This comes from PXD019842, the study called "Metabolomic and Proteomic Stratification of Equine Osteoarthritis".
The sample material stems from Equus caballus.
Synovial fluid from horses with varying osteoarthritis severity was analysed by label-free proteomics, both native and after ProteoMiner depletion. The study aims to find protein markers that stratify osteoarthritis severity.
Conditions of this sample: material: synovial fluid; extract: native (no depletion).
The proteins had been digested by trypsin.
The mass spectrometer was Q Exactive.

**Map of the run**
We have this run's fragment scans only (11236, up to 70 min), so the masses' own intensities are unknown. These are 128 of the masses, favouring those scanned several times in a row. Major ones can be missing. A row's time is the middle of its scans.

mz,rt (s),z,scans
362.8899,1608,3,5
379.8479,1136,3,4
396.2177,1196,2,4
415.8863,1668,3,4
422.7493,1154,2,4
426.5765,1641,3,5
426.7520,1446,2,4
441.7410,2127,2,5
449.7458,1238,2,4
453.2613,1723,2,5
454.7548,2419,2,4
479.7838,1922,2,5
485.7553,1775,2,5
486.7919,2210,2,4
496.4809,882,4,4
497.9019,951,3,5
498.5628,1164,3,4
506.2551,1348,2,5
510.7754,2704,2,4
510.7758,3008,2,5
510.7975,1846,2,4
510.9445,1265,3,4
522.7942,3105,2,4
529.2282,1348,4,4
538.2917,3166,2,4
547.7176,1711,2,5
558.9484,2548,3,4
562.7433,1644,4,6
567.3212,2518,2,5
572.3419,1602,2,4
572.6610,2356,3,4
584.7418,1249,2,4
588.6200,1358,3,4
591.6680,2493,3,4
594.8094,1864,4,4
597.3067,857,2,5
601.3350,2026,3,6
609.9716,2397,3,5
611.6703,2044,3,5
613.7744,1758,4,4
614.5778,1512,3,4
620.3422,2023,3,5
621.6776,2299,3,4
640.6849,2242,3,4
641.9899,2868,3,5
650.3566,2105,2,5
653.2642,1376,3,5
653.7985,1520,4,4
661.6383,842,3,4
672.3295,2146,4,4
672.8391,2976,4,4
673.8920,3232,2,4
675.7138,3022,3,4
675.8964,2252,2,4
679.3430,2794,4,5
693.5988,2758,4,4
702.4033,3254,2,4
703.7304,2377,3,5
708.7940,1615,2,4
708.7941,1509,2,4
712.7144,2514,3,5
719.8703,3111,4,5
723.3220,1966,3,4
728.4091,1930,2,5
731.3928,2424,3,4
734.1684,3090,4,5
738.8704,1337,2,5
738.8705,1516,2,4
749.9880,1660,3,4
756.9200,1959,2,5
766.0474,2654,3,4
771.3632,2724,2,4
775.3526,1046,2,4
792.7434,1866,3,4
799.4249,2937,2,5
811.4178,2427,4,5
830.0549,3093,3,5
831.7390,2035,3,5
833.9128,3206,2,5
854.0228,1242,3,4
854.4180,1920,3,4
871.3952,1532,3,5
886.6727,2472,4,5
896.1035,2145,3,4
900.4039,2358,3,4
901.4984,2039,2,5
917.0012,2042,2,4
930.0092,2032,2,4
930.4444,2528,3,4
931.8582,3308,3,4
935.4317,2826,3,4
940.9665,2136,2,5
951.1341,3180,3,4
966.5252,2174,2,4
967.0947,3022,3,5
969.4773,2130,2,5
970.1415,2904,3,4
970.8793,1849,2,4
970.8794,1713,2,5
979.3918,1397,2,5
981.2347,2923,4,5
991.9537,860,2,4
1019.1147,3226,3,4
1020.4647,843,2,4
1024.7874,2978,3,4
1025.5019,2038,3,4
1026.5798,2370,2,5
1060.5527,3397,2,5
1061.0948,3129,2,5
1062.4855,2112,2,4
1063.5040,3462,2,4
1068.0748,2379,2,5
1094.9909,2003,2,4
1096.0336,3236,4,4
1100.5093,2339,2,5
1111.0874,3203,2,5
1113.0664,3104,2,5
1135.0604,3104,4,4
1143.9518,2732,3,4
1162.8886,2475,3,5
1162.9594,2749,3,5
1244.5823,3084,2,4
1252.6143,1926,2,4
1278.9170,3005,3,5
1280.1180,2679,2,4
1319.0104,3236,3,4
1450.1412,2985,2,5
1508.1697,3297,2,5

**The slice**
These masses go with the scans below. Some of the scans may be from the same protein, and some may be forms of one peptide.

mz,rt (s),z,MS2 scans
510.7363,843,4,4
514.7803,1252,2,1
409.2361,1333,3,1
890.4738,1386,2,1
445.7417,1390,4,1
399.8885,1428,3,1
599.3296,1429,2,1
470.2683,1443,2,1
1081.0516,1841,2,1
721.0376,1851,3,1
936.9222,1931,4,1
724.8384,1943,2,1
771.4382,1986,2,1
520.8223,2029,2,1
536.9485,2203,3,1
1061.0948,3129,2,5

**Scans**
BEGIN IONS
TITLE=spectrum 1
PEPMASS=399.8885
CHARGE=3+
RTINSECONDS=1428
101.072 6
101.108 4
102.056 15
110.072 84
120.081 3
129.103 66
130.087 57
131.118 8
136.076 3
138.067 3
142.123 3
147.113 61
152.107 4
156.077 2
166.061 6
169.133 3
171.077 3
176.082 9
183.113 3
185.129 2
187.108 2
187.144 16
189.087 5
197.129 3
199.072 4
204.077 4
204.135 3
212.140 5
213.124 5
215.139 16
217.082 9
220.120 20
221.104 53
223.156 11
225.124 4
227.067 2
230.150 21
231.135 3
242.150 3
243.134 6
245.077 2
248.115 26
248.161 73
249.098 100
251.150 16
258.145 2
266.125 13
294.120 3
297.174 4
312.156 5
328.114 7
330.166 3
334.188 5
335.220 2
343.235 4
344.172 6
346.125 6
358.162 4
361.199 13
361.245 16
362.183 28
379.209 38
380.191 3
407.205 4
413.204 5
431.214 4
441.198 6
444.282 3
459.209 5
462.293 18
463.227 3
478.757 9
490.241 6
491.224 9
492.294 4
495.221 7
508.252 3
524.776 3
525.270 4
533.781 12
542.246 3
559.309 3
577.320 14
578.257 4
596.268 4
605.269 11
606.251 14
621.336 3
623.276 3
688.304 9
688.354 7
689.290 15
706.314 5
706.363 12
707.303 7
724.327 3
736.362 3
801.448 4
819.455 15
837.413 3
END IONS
Leading candidate: LQHLEDTLTK
Certainty: 99%
Runners-up: none in contention
Fragment assignments: 110.072 immonium H, 248.161 y2, 129.103 y1-H2O, 147.113 y1, 130.087 y1-NH3, 379.209 b3, 362.183 b3-NH3, 230.150 y2-H2O, 462.293 y4, 251.150 int. HL, 361.245 y3, 215.139 int. TL, 187.144 int. TL-CO, 819.455 y7, 102.056 immonium E, 577.320 y5, 361.199 b3-H2O, 266.125 int. QH, 706.363 y6, 533.781 y9-H2O 2+, 223.156 int. HL-CO, 478.757 y8 2+, 217.082 int. DT, 495.221 int. HLED, 328.114 int. EDT-H2O, 688.354 y6-H2O, 346.125 int. EDT, 101.072 immonium Q, 243.134 int. LE, 312.156 int. DTL-H2O, 459.209 int. LEDT, 189.087 int. DT-CO, 492.294 b4, 101.108 immonium K, 431.214 int. DTLT, 343.235 y3-H2O, 199.072 int. DT-H2O, 358.162 int. LED, 225.124 b2-NH3, 380.191 int. HLE, 837.413 b7, 736.362 b6, 231.135 y2-NH3, 330.166 int. DTL, 197.129 int. TL-H2O, 444.282 y4-H2O, 621.336 b5, 559.309 y5-H2O, 242.150 b2, 508.252 int. QHLE, 227.067 int. ED-H2O, 245.077 int. ED

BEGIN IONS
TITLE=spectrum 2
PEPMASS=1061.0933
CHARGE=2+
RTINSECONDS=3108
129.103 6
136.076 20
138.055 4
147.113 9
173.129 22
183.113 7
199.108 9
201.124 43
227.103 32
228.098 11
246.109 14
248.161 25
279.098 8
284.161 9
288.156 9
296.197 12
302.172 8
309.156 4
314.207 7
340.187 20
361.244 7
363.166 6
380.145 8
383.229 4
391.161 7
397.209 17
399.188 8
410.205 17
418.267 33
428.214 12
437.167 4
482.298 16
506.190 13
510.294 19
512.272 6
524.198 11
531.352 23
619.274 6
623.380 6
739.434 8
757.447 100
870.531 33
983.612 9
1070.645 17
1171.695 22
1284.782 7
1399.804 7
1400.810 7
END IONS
Leading candidate: LSISGTYDLTSILPELGITK
Certainty: 99%
Runners-up: none in contention
Fragment assignments: 757.447 y7, 201.124 b2, 418.267 y4, 870.531 y8, 227.103 int. PE, 248.161 y2, 531.352 y5, 173.129 a2, 1171.695 y11, 340.187 int. LPE, 136.076 immonium Y, 510.294 int. PELGI, 1070.645 y10, 397.209 int. PELG, 246.109 int. SGT, 296.197 b3-H2O, 228.098 int. SGT-H2O, 199.108 int. PE-CO, 288.156 int. SIS, 983.612 y9, 284.161 int. LTS-H2O, 147.113 y1, 380.145 int. TYD, 302.172 int. LTS, 279.098 int. YD, 739.434 y7-H2O, 1284.782 y12, 1400.810 y13 M+1, 1399.804 y13, 314.207 b3, 361.244 y3, 183.113 b2-H2O, 129.103 y1-H2O, 383.229 b4-H2O, 437.167 int. GTYD

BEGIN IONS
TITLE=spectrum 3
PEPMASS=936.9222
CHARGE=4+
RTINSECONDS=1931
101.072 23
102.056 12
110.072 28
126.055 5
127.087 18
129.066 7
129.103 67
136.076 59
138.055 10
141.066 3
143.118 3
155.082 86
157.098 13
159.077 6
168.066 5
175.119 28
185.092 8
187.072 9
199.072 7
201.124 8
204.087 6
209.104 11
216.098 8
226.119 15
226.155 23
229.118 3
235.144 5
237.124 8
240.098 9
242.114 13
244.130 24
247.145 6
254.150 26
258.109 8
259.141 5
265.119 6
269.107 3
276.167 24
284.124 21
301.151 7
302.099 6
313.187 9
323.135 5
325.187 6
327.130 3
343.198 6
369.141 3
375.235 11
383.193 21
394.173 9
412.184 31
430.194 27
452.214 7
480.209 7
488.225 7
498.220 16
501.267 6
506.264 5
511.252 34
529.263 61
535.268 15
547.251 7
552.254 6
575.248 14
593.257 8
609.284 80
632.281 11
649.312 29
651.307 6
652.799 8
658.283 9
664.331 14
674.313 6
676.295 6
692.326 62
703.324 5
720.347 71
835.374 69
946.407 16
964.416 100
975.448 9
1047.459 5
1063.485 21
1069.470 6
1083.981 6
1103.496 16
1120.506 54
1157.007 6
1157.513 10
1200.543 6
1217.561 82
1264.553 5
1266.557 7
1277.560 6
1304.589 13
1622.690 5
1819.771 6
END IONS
Leading candidate: ADDKVYPGEQYTYVMHASQEQSPGVEDANC[Carbamidomethyl]VTR
Certainty: 99%
Runners-up: none in contention
Fragment assignments: 964.416 y8, 155.082 int. PG, 1217.561 y11, 609.284 y11 2+, 720.347 y6, 835.374 y7, 129.103 int. GV-CO, 692.326 b6, 529.263 b5, 136.076 immonium Y, 1120.506 y10, 511.252 b5-H2O, 412.184 b4-H2O, 649.312 y5, 175.119 y1, 110.072 immonium H, 430.194 b4, 254.150 int. PGV, 276.167 y2, 244.130 int. DK, 101.072 immonium Q, 1063.485 y9, 284.124 int. PGE, 383.193 int. PGVE, 127.087 int. PG-CO, 498.220 int. PGVED, 1103.496 b10, 946.407 y8-H2O, 535.268 y4, 664.331 a6, 575.248 int. PGEQY, 1304.589 y12, 157.098 int. GV, 242.114 int. SPG, 102.056 immonium E, 209.104 int. HA, 375.235 y3, 632.281 y5-NH3, 1157.513 b20 2+ M+1, 975.448 b9, 240.098 int. EQ-H2O, 187.072 b2, 185.092 int. SP, 258.109 int. EQ, 237.124 int. YT-CO, 216.098 int. SQ, 201.124 int. VT, 652.799 y12 2+, 1266.557 b11, 488.225 b9 2+, 1157.007 b20 2+, 552.254 b10 2+, 159.077 a2, 501.267 a5, 302.099 b3, 674.313 b6-H2O, 1200.543 y11-NH3, 676.295 int. PGEQYT, 1083.981 b19-NH3 2+, 343.198 int. DKV, 265.119 int. YT, 703.324 y6-NH3, 1264.553 b22 2+, 259.141 y2-NH3, 506.264 int. DKVY, 229.118 int. VE, 269.107 int. MH

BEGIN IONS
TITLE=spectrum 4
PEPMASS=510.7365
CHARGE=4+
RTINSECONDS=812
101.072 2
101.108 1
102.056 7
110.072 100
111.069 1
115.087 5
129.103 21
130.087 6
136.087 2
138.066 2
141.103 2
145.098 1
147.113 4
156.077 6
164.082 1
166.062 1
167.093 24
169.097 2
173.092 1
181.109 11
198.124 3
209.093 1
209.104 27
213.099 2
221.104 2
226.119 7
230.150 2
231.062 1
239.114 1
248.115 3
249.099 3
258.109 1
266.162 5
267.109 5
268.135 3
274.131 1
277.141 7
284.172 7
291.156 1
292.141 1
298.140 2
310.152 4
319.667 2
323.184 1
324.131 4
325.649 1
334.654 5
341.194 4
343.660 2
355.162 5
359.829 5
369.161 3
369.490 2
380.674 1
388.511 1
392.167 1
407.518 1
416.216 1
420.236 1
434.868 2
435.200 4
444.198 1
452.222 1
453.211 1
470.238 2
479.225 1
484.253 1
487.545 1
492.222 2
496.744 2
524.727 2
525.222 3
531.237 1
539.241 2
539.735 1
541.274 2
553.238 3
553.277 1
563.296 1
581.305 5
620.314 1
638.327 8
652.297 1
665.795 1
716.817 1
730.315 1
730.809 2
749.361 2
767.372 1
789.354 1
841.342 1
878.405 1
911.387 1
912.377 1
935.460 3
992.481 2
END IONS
Leading candidate: HATKDDNEHPQEPAEH[Carbamidomethyl]K
Certainty: 50%
Runners-up: HATKDDNEHPQEPAE[Carbamidomethyl]HK - 20%
Positional isomers that this scan does not fully resolve.
Fragment assignments, assuming the first: 110.072 immonium H, 209.104 b2, 129.103 y1-H2O, 181.109 a2, 638.327 y5, 102.056 immonium E, 226.119 int. PQ, 277.141 b5 2+, 130.087 y1-NH3, 267.109 int. EH, 334.654 b6 2+, 355.162 int. PQE, 310.152 b3, 147.113 y1, 341.194 y2, 324.131 int. EH[Carbamidomethyl], 268.135 b5-H2O 2+, 249.099 int. EH-H2O, 198.124 int. PQ-CO, 298.140 int. EPA, 749.361 y6-H2O, 992.481 y8, 524.727 b9 2+, 541.274 y4, 141.103 int. PA-CO, 319.667 y5 2+, 169.097 int. PA, 101.072 immonium Q, 496.744 y8 2+, 230.150 int. TK, 470.238 y3, 492.222 int. EHPQ, 878.405 y7-NH3, 292.141 b3-H2O, 323.184 y2-H2O, 416.216 int. ATKD, 652.297 int. PQEPAE, 553.277 b5, 231.062 int. DD, 145.098 int. AT-CO, 258.109 int. QE, 453.211 y3-NH3, 239.114 int. EH-CO, 101.108 immonium K, 911.387 b8, 452.222 y3-H2O, 420.236 b4-H2O, 325.649 b6-H2O 2+, 620.314 y5-H2O, 173.092 int. AT, 767.372 y6

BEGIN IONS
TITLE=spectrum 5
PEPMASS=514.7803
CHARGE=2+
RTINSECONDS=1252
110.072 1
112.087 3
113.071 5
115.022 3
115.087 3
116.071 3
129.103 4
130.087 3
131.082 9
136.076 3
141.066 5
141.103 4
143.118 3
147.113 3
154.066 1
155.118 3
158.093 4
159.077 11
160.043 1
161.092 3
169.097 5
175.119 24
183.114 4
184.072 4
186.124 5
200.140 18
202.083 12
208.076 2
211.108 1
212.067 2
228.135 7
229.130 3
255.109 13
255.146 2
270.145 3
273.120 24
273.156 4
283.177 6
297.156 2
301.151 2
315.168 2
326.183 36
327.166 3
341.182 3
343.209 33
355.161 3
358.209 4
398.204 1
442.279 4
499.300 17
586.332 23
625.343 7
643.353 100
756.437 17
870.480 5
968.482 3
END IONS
Leading candidate: ASNLGSGVPAR
Certainty: 99%
Runners-up: none in contention
Fragment assignments: 643.353 y7, 326.183 y3-NH3, 343.209 y3, 175.119 y1, 273.120 b3, 586.332 y6, 200.140 int. NL-CO, 499.300 y5, 756.437 y8, 255.109 b3-H2O, 202.083 int. SN, 159.077 b2, 131.082 a2, 625.343 y7-H2O, 228.135 int. NL, 169.097 int. PA, 870.480 y9, 141.066 b2-H2O, 141.103 int. PA-CO, 442.279 y4, 158.093 y1-NH3, 184.072 int. SN-H2O, 112.087 immonium R-NH3, 341.182 int. SGVP, 229.130 y2-NH3, 297.156 int. SNL-H2O, 301.151 int. GSGV, 315.168 int. SNL

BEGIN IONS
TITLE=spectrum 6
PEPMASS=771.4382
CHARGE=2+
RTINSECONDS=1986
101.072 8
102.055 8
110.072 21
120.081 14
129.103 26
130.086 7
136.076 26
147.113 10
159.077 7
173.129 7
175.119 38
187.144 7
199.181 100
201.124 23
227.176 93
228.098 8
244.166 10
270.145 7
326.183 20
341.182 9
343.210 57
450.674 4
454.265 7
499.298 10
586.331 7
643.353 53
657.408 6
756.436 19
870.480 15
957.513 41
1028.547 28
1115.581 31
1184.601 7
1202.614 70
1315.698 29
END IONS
Against scan 5, the neutral mass is about 513.32 Da heavier. Recurring here: that scan's y1, y3, y5, y6, y7, y8 and y9.
Leading candidate: LLISSASNLGSGVPAR
Certainty: 99%
Runners-up: none in contention
Fragment assignments: 199.181 a2, 227.176 b2, 1202.614 y13, 343.210 y3, 643.353 y7, 957.513 y10, 175.119 y1, 1115.581 y12, 1315.698 y14, 1028.547 y11, 201.124 int. IS, 326.183 y3-NH3, 756.436 y8, 870.480 y9, 499.298 y5, 341.182 int. SGVP, 1184.601 y13-H2O, 159.077 int. SA, 586.331 y6, 173.129 int. IS-CO

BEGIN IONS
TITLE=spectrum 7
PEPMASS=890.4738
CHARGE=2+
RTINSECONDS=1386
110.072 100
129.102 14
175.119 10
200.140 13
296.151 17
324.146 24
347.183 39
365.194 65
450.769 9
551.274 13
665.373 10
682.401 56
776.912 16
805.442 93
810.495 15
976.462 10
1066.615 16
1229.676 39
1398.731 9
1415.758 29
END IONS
Leading candidate: NLHWYQQKPGQRPK
Certainty: 90%
Runners-up: none in contention
Fragment assignments: 110.072 immonium H, 365.194 b3, 682.401 y6, 1229.676 y10, 347.183 b3-H2O, 1415.758 y11, 324.146 int. HW, 296.151 int. HW-CO, 1066.615 y9, 776.912 y12 2+, 810.495 y7, 129.102 y1-H2O, 551.274 b4, 200.140 a2, 665.373 y6-NH3, 1398.731 y11-NH3

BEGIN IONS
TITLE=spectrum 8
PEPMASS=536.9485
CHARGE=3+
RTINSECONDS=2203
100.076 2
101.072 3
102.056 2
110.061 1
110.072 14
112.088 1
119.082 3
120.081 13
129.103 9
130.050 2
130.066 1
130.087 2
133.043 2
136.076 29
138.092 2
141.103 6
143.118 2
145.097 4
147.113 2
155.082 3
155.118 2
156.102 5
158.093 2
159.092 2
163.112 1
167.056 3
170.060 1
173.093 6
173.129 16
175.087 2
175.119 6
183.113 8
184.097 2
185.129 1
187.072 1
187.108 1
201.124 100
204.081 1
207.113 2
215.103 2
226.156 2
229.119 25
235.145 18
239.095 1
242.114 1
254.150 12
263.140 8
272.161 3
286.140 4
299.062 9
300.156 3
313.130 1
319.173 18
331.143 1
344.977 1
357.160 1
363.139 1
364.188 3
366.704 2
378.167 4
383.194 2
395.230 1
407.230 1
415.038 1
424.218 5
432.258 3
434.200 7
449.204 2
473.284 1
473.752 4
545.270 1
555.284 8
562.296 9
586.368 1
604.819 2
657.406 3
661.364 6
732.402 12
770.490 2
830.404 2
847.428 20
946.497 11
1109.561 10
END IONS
Leading candidate: DLATVYVDAVKDSGR
Certainty: 99%
Runners-up: none in contention
Fragment assignments: 201.124 a2, 136.076 immonium Y, 229.119 b2, 847.428 y8, 319.173 y3, 235.145 int. VY-CO, 732.402 y7, 946.497 y9, 1109.561 y10, 562.296 y5, 555.284 y10 2+, 263.140 int. VY, 434.200 y4, 661.364 y6, 173.093 int. AT, 175.119 y1, 424.218 y8 2+, 473.752 y9 2+, 378.167 int. YVD, 145.097 int. AT-CO, 286.140 int. VDA, 300.156 b3, 155.082 int. AT-H2O, 272.161 a3, 364.188 int. TVY, 366.704 y7 2+, 383.194 b4-H2O, 449.204 int. YVDA, 158.093 y1-NH3, 604.819 y11 2+, 215.103 int. VD, 830.404 y8-NH3, 187.072 int. DA, 185.129 int. LA, 112.088 immonium R-NH3, 187.108 int. VD-CO, 545.270 y5-NH3

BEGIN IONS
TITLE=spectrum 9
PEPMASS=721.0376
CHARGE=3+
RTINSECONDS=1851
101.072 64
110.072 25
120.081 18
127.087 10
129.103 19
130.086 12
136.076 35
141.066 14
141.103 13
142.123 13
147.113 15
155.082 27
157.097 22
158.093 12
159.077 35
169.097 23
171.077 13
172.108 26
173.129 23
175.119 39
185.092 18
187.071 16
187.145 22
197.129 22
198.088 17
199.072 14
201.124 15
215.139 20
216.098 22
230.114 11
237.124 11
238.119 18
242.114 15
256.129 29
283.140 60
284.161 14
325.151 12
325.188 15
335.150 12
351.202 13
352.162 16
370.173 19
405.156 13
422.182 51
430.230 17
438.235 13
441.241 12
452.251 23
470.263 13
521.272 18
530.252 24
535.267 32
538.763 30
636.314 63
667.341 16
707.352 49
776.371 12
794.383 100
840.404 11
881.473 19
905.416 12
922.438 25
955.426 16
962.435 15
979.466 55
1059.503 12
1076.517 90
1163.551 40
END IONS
Leading candidate: LTQSPASLTVSPGQSATISC[Carbamidomethyl]R
Certainty: 99%
Runners-up: none in contention
Fragment assignments: 794.383 y7, 1076.517 y10, 101.072 immonium Q, 636.314 y5, 283.140 int. PGQ, 979.466 y9, 422.182 y3, 707.352 y6, 1163.551 y11, 175.119 y1, 159.077 int. AS, 535.267 y4, 538.763 y10 2+, 256.129 int. SPA, 155.082 int. PG, 922.438 y8, 530.252 y10-NH3 2+, 173.129 int. SL-CO, 169.097 int. PA, 157.097 int. SP-CO, 187.145 a2, 216.098 int. QS, 197.129 b2-H2O, 215.139 b2, 370.173 int. SPGQ, 881.473 b9-H2O, 238.119 int. SPA-H2O, 185.092 int. SP, 430.230 b4, 198.088 int. QS-H2O, 667.341 b7-H2O, 325.188 b3-H2O, 201.124 int. SL, 962.435 y9-NH3, 242.114 int. SPG, 141.066 int. AS-H2O, 284.161 int. VSP, 141.103 int. PA-CO, 405.156 y3-NH3, 470.263 int. PASLT, 905.416 y8-NH3, 335.150 y2, 776.371 y7-H2O, 158.093 y1-NH3, 230.114 int. TQ, 127.087 int. PG-CO

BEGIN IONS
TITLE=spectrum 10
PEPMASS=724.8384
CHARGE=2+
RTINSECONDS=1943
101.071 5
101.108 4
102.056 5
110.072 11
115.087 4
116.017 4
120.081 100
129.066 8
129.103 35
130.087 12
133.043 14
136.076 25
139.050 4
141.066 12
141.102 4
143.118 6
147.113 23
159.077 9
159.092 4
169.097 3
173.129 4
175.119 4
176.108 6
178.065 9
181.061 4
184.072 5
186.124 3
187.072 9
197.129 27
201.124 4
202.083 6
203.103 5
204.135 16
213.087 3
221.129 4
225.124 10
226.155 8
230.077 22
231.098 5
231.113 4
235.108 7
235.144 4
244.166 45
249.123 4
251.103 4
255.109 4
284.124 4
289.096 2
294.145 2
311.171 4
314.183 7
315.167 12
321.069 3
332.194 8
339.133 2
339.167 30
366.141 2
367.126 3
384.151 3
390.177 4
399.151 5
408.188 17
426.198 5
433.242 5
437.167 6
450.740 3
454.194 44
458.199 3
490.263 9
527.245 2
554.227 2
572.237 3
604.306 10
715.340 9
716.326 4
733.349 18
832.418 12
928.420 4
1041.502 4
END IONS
Leading candidate: [Gln->pyro-Glu]-QINDYVENGTQGK
Certainty: 99%
Runners-up: none in contention
Fragment assignments: 454.194 b4, 129.103 y1-H2O, 339.167 b3, 197.129 a2, 136.076 immonium Y, 147.113 y1, 733.349 y7, 204.135 y2, 832.418 y8, 130.087 y1-NH3, 315.167 y3-NH3, 225.124 b2, 604.306 y6, 490.263 y5, 715.340 y7-H2O, 332.194 y3, 314.183 y3-H2O, 437.167 b4-NH3, 433.242 y4, 102.056 immonium E, 426.198 a4, 101.071 immonium Q, 311.171 a3, 716.326 b6, 101.108 immonium K, 186.124 y2-H2O, 294.145 y6-NH3 2+

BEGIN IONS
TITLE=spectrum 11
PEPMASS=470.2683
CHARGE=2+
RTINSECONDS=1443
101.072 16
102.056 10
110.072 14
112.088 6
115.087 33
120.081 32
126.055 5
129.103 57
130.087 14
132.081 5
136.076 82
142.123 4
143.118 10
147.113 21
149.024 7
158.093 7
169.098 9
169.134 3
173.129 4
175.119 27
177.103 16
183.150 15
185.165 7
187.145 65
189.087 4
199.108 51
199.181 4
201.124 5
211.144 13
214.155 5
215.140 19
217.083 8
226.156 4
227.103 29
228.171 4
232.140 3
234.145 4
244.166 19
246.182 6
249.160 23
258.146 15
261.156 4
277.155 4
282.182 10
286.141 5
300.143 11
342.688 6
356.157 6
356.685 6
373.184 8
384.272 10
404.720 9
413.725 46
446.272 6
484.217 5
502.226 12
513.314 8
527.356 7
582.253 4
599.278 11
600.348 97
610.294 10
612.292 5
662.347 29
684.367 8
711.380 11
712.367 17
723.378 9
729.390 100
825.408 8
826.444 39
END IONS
Leading candidate: LPEN[Ammonia-loss]RISK
Certainty: 70%
Runners-up: none in contention
Fragment assignments: 729.390 y6, 600.348 y5, 129.103 y1-H2O, 413.725 y7 2+, 826.444 y7, 147.113 y1, 712.367 y6-NH3, 183.150 a2, 130.087 y1-NH3, 211.144 b2, 711.380 y6-H2O, 102.056 immonium E, 404.720 y7-H2O 2+, 356.685 y6-NH3 2+, 112.088 immonium R-NH3, 234.145 y2

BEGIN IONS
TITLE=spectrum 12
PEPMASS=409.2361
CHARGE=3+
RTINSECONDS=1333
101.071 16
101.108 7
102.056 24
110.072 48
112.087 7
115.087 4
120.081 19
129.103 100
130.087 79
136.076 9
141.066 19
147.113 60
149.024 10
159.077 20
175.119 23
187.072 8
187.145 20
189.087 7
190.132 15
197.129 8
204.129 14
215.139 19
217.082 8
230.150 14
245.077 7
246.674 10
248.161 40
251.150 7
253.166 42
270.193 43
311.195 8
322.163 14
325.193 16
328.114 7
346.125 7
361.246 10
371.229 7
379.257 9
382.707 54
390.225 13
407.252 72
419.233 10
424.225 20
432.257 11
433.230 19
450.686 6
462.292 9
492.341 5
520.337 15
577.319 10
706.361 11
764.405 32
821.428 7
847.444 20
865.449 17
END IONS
Leading candidate: LRHLEDTLTK
Certainty: 99%
Runners-up: none in contention
Fragment assignments: 129.103 y1-H2O, 130.087 y1-NH3, 407.252 b3, 147.113 y1, 382.707 b6 2+, 110.072 immonium H, 270.193 b2, 253.166 b2-NH3, 248.161 y2, 764.405 b6, 102.056 immonium E, 847.444 b7-H2O, 187.145 int. TL-CO, 424.225 b7-H2O 2+, 215.139 int. TL, 433.230 b7 2+, 865.449 b7, 325.193 b5 2+, 520.337 b4, 230.150 y2-H2O, 204.129 b3 2+, 390.225 b3-NH3, 706.361 y6, 361.246 y3, 577.319 y5, 379.257 a3, 462.292 y4, 217.082 int. DT, 197.129 int. TL-H2O, 346.125 int. EDT, 251.150 int. HL, 101.108 immonium K, 112.087 immonium R-NH3, 189.087 int. DT-CO, 245.077 int. ED, 328.114 int. EDT-H2O, 492.341 a4

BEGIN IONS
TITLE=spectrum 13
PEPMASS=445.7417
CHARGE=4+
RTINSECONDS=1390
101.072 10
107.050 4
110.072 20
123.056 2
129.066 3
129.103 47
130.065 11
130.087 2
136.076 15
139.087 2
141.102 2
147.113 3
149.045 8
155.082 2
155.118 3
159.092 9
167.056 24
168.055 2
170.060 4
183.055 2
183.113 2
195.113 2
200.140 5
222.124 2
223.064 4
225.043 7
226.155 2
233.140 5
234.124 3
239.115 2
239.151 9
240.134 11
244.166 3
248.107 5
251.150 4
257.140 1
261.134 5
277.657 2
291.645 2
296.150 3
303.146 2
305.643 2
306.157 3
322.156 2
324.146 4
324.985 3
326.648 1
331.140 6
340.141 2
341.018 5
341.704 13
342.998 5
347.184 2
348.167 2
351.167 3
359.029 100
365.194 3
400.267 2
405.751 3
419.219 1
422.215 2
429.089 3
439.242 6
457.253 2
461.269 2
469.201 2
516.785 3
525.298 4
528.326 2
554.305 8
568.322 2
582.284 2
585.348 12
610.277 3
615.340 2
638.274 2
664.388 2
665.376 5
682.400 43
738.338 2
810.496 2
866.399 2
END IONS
The same neutral mass as scan 7, at another charge and at about the same time. Shared peaks include scan 7's b3, y6 and y7.
Leading candidate: NLHWYQQKPGQRPK
Certainty: 99%
Runners-up: none in contention
Fragment assignments: 129.103 y1-H2O, 682.400 y6, 110.072 immonium H, 136.076 immonium Y, 341.704 y6 2+, 585.348 y5, 101.072 immonium Q, 159.092 immonium W, 439.242 int. PGQR, 200.140 a2, 665.376 y6-NH3, 525.298 y9-NH3 2+, 244.166 y2, 405.751 y7 2+, 365.194 b3, 147.113 y1, 347.184 b3-H2O, 130.087 y1-NH3, 615.340 y10 2+, 568.322 y5-NH3, 348.167 b3-NH3, 461.269 y8-NH3 2+, 528.326 y4, 400.267 y3, 810.496 y7, 226.155 y2-H2O

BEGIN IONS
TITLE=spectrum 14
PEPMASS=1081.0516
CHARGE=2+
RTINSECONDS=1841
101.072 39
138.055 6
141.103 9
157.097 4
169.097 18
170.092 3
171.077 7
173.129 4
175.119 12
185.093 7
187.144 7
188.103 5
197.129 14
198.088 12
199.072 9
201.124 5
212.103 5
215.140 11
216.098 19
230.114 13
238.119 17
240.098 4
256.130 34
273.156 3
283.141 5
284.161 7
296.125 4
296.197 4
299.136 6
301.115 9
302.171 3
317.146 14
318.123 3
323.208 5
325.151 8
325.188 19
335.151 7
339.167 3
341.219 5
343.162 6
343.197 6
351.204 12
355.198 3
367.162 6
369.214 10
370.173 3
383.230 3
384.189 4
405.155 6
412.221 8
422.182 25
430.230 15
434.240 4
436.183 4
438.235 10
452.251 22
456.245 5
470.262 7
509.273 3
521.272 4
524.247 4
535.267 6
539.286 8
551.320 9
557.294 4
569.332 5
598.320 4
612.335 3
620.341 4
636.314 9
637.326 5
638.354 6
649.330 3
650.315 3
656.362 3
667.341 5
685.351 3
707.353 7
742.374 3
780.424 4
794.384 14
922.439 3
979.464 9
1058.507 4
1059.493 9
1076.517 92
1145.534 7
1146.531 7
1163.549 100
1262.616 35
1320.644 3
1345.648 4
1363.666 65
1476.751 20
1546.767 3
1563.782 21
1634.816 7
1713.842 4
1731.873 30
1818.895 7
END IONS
Same neutral mass as scan 9, in a different charge state and at about the same time. Shared peaks include scan 9's y4, y5, y6, y7, y8, y9, y10 and y11.
Leading candidate: LTQSPASLTVSPGQSATISC[Carbamidomethyl]R
Certainty: 99%
Runners-up: none in contention
Fragment assignments: 1163.549 y11, 1076.517 y10, 1363.666 y13, 101.072 immonium Q, 1262.616 y12, 256.130 int. SPA, 1731.873 y17, 422.182 y3, 1563.782 y15, 1476.751 y14, 325.188 b3-H2O, 216.098 int. QS, 169.097 int. PA, 238.119 int. SPA-H2O, 430.230 b4, 794.384 y7, 197.129 b2-H2O, 317.146 int. TQS, 230.114 int. TQ, 175.119 y1, 198.088 int. QS-H2O, 215.140 b2, 369.214 int. PASL, 141.103 int. PA-CO, 1059.493 y10-NH3, 636.314 y5, 979.464 y9, 412.221 b4-H2O, 1146.531 y11-NH3, 470.262 int. PASLT, 187.144 a2, 335.151 y2, 1634.816 y16, 185.093 int. SP, 1145.534 y11-H2O, 284.161 int. VSP, 707.353 y6, 1818.895 y18, 535.267 y4, 343.162 int. SPAS, 343.197 b3, 299.136 int. TQS-H2O, 405.155 y3-NH3, 283.141 int. PGQ, 569.332 int. PASLTV, 667.341 b7-H2O, 188.103 int. QS-CO, 212.103 int. TQ-H2O, 201.124 int. SL, 173.129 int. SL-CO, 157.097 int. SP-CO, 1345.648 y13-H2O, 1058.507 y10-H2O, 780.424 b8-H2O, 384.189 int. QSPA, 598.320 b6, 685.351 b7, 318.123 y2-NH3, 302.171 int. SLT, 922.439 y8, 509.273 b5-H2O, 1546.767 y15-NH3, 370.173 int. SPGQ

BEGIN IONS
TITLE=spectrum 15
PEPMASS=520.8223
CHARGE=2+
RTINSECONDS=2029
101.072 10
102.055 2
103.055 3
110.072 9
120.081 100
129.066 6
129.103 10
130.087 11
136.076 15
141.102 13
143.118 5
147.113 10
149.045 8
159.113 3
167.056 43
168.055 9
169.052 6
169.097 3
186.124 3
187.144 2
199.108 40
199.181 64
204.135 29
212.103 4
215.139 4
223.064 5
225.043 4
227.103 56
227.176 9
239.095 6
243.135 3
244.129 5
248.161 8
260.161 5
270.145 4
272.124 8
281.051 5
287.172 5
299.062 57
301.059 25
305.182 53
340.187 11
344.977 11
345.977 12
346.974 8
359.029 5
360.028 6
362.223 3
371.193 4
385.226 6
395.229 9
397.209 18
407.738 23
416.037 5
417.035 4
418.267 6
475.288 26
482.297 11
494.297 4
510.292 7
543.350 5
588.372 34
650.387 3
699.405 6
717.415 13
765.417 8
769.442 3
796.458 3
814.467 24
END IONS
Leading candidate: ILPELGITK[Carbamidomethyl]
Certainty: 40%
Runners-up: none in contention
Fragment assignments: 199.181 a2, 305.182 y2, 588.372 y5, 204.135 y1, 475.288 y4, 814.467 y7, 407.738 y7 2+, 397.209 int. PELG, 717.415 y6, 340.187 int. LPE, 227.176 b2, 510.292 int. PELGI, 418.267 y3, 699.405 y6-H2O, 287.172 y2-H2O, 186.124 y1-H2O, 796.458 y7-H2O, 102.055 immonium E

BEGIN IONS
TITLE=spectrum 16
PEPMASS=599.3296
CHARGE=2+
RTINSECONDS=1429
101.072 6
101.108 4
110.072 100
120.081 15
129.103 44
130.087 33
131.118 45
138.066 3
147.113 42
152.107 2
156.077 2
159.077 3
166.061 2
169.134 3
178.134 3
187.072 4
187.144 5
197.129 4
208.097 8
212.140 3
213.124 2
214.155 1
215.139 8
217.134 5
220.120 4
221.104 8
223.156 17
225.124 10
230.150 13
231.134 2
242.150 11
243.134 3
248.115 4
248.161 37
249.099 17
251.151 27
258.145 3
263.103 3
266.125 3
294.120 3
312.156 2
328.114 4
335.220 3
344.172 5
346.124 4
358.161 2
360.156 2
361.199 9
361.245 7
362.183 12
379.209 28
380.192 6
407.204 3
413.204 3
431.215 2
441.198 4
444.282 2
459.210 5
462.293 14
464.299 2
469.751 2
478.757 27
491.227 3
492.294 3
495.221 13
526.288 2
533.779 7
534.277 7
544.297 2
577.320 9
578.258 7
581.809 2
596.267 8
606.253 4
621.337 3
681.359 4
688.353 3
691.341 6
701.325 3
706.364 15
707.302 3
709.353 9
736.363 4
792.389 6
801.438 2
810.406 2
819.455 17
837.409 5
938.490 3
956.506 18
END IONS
The same neutral mass as scan 1, at another charge and at about the same time. The peaks in common include scan 1's b7, y1, y2, y3, y4, y5, y6 and y8 2+.
Leading candidate: LQHLEDTLTK
Certainty: 99%
Runners-up: none in contention
Fragment assignments: 110.072 immonium H, 129.103 y1-H2O, 147.113 y1, 248.161 y2, 130.087 y1-NH3, 379.209 b3, 251.151 int. HL, 478.757 y8 2+, 956.506 y8, 223.156 int. HL-CO, 706.364 y6, 462.293 y4, 495.221 int. HLED, 230.150 y2-H2O, 362.183 b3-NH3, 242.150 b2, 225.124 b2-NH3, 361.199 b3-H2O, 577.320 y5, 215.139 int. TL, 534.277 y9-NH3 2+, 533.779 y9-H2O 2+, 361.245 y3, 101.072 immonium Q, 380.192 int. HLE, 837.409 b7, 187.144 int. TL-CO, 459.210 int. LEDT, 736.363 b6, 197.129 int. TL-H2O, 328.114 int. EDT-H2O, 346.124 int. EDT, 101.108 immonium K, 492.294 b4, 688.353 y6-H2O, 938.490 y8-H2O, 621.337 b5, 243.134 int. LE, 266.125 int. QH, 464.299 a4, 231.134 y2-NH3, 431.215 int. DTLT, 444.282 y4-H2O, 801.438 y7-H2O, 358.161 int. LED, 469.751 y8-H2O 2+, 214.155 a2

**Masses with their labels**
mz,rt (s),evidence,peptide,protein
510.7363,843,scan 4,HATKDDNEHPQEPAEH[Carbamidomethyl]K (uncertain),"SERPINA1, if the peptide is right"
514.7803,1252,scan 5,ASNLGSGVPAR,Ig-like domain-containing protein (F6TED1)
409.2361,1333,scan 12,LRHLEDTLTK,a variant or close relative of SERPINA1
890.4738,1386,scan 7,NLHWYQQKPGQRPK,Ig-like domain-containing protein (F6TED1)
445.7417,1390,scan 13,NLHWYQQKPGQRPK,Ig-like domain-containing protein (F6TED1)
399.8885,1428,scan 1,LQHLEDTLTK,SERPINA1
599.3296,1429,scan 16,LQHLEDTLTK,SERPINA1
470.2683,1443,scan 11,LPEN[Ammonia-loss]RISK (uncertain),"IL1RAP, if the peptide is right"
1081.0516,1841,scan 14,LTQSPASLTVSPGQSATISC[Carbamidomethyl]R,Ig-like domain-containing protein (F6TED1)
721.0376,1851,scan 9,LTQSPASLTVSPGQSATISC[Carbamidomethyl]R,Ig-like domain-containing protein (F6TED1)
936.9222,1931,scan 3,ADDKVYPGEQYTYVMHASQEQSPGVEDANC[Carbamidomethyl]VTR,Ceruloplasmin (F6PQ46)
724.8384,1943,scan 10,[Gln->pyro-Glu]-QINDYVENGTQGK,a variant or close relative of SERPINA1
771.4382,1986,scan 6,LLISSASNLGSGVPAR,Ig-like domain-containing protein (F6TED1)
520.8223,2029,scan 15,ILPELGITK[Carbamidomethyl] (only a guess),"SERPINA1, if the peptide is right"
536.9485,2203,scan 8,DLATVYVDAVKDSGR,APOA1
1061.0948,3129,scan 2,LSISGTYDLTSILPELGITK,SERPINA1

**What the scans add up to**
- Scans 1, 2, 10, 12 and 16: 4 peptides of Serpin family A member 1 (SERPINA1, A0A5F5PRE7) or of its close relatives. Scans 4 and 15 may belong here too.
- Scans 5, 6, 7, 9, 13 and 14: 4 peptides of Ig-like domain-containing protein (F6TED1). These scans cover residues 24-44 and 62-91 of its 142 residues.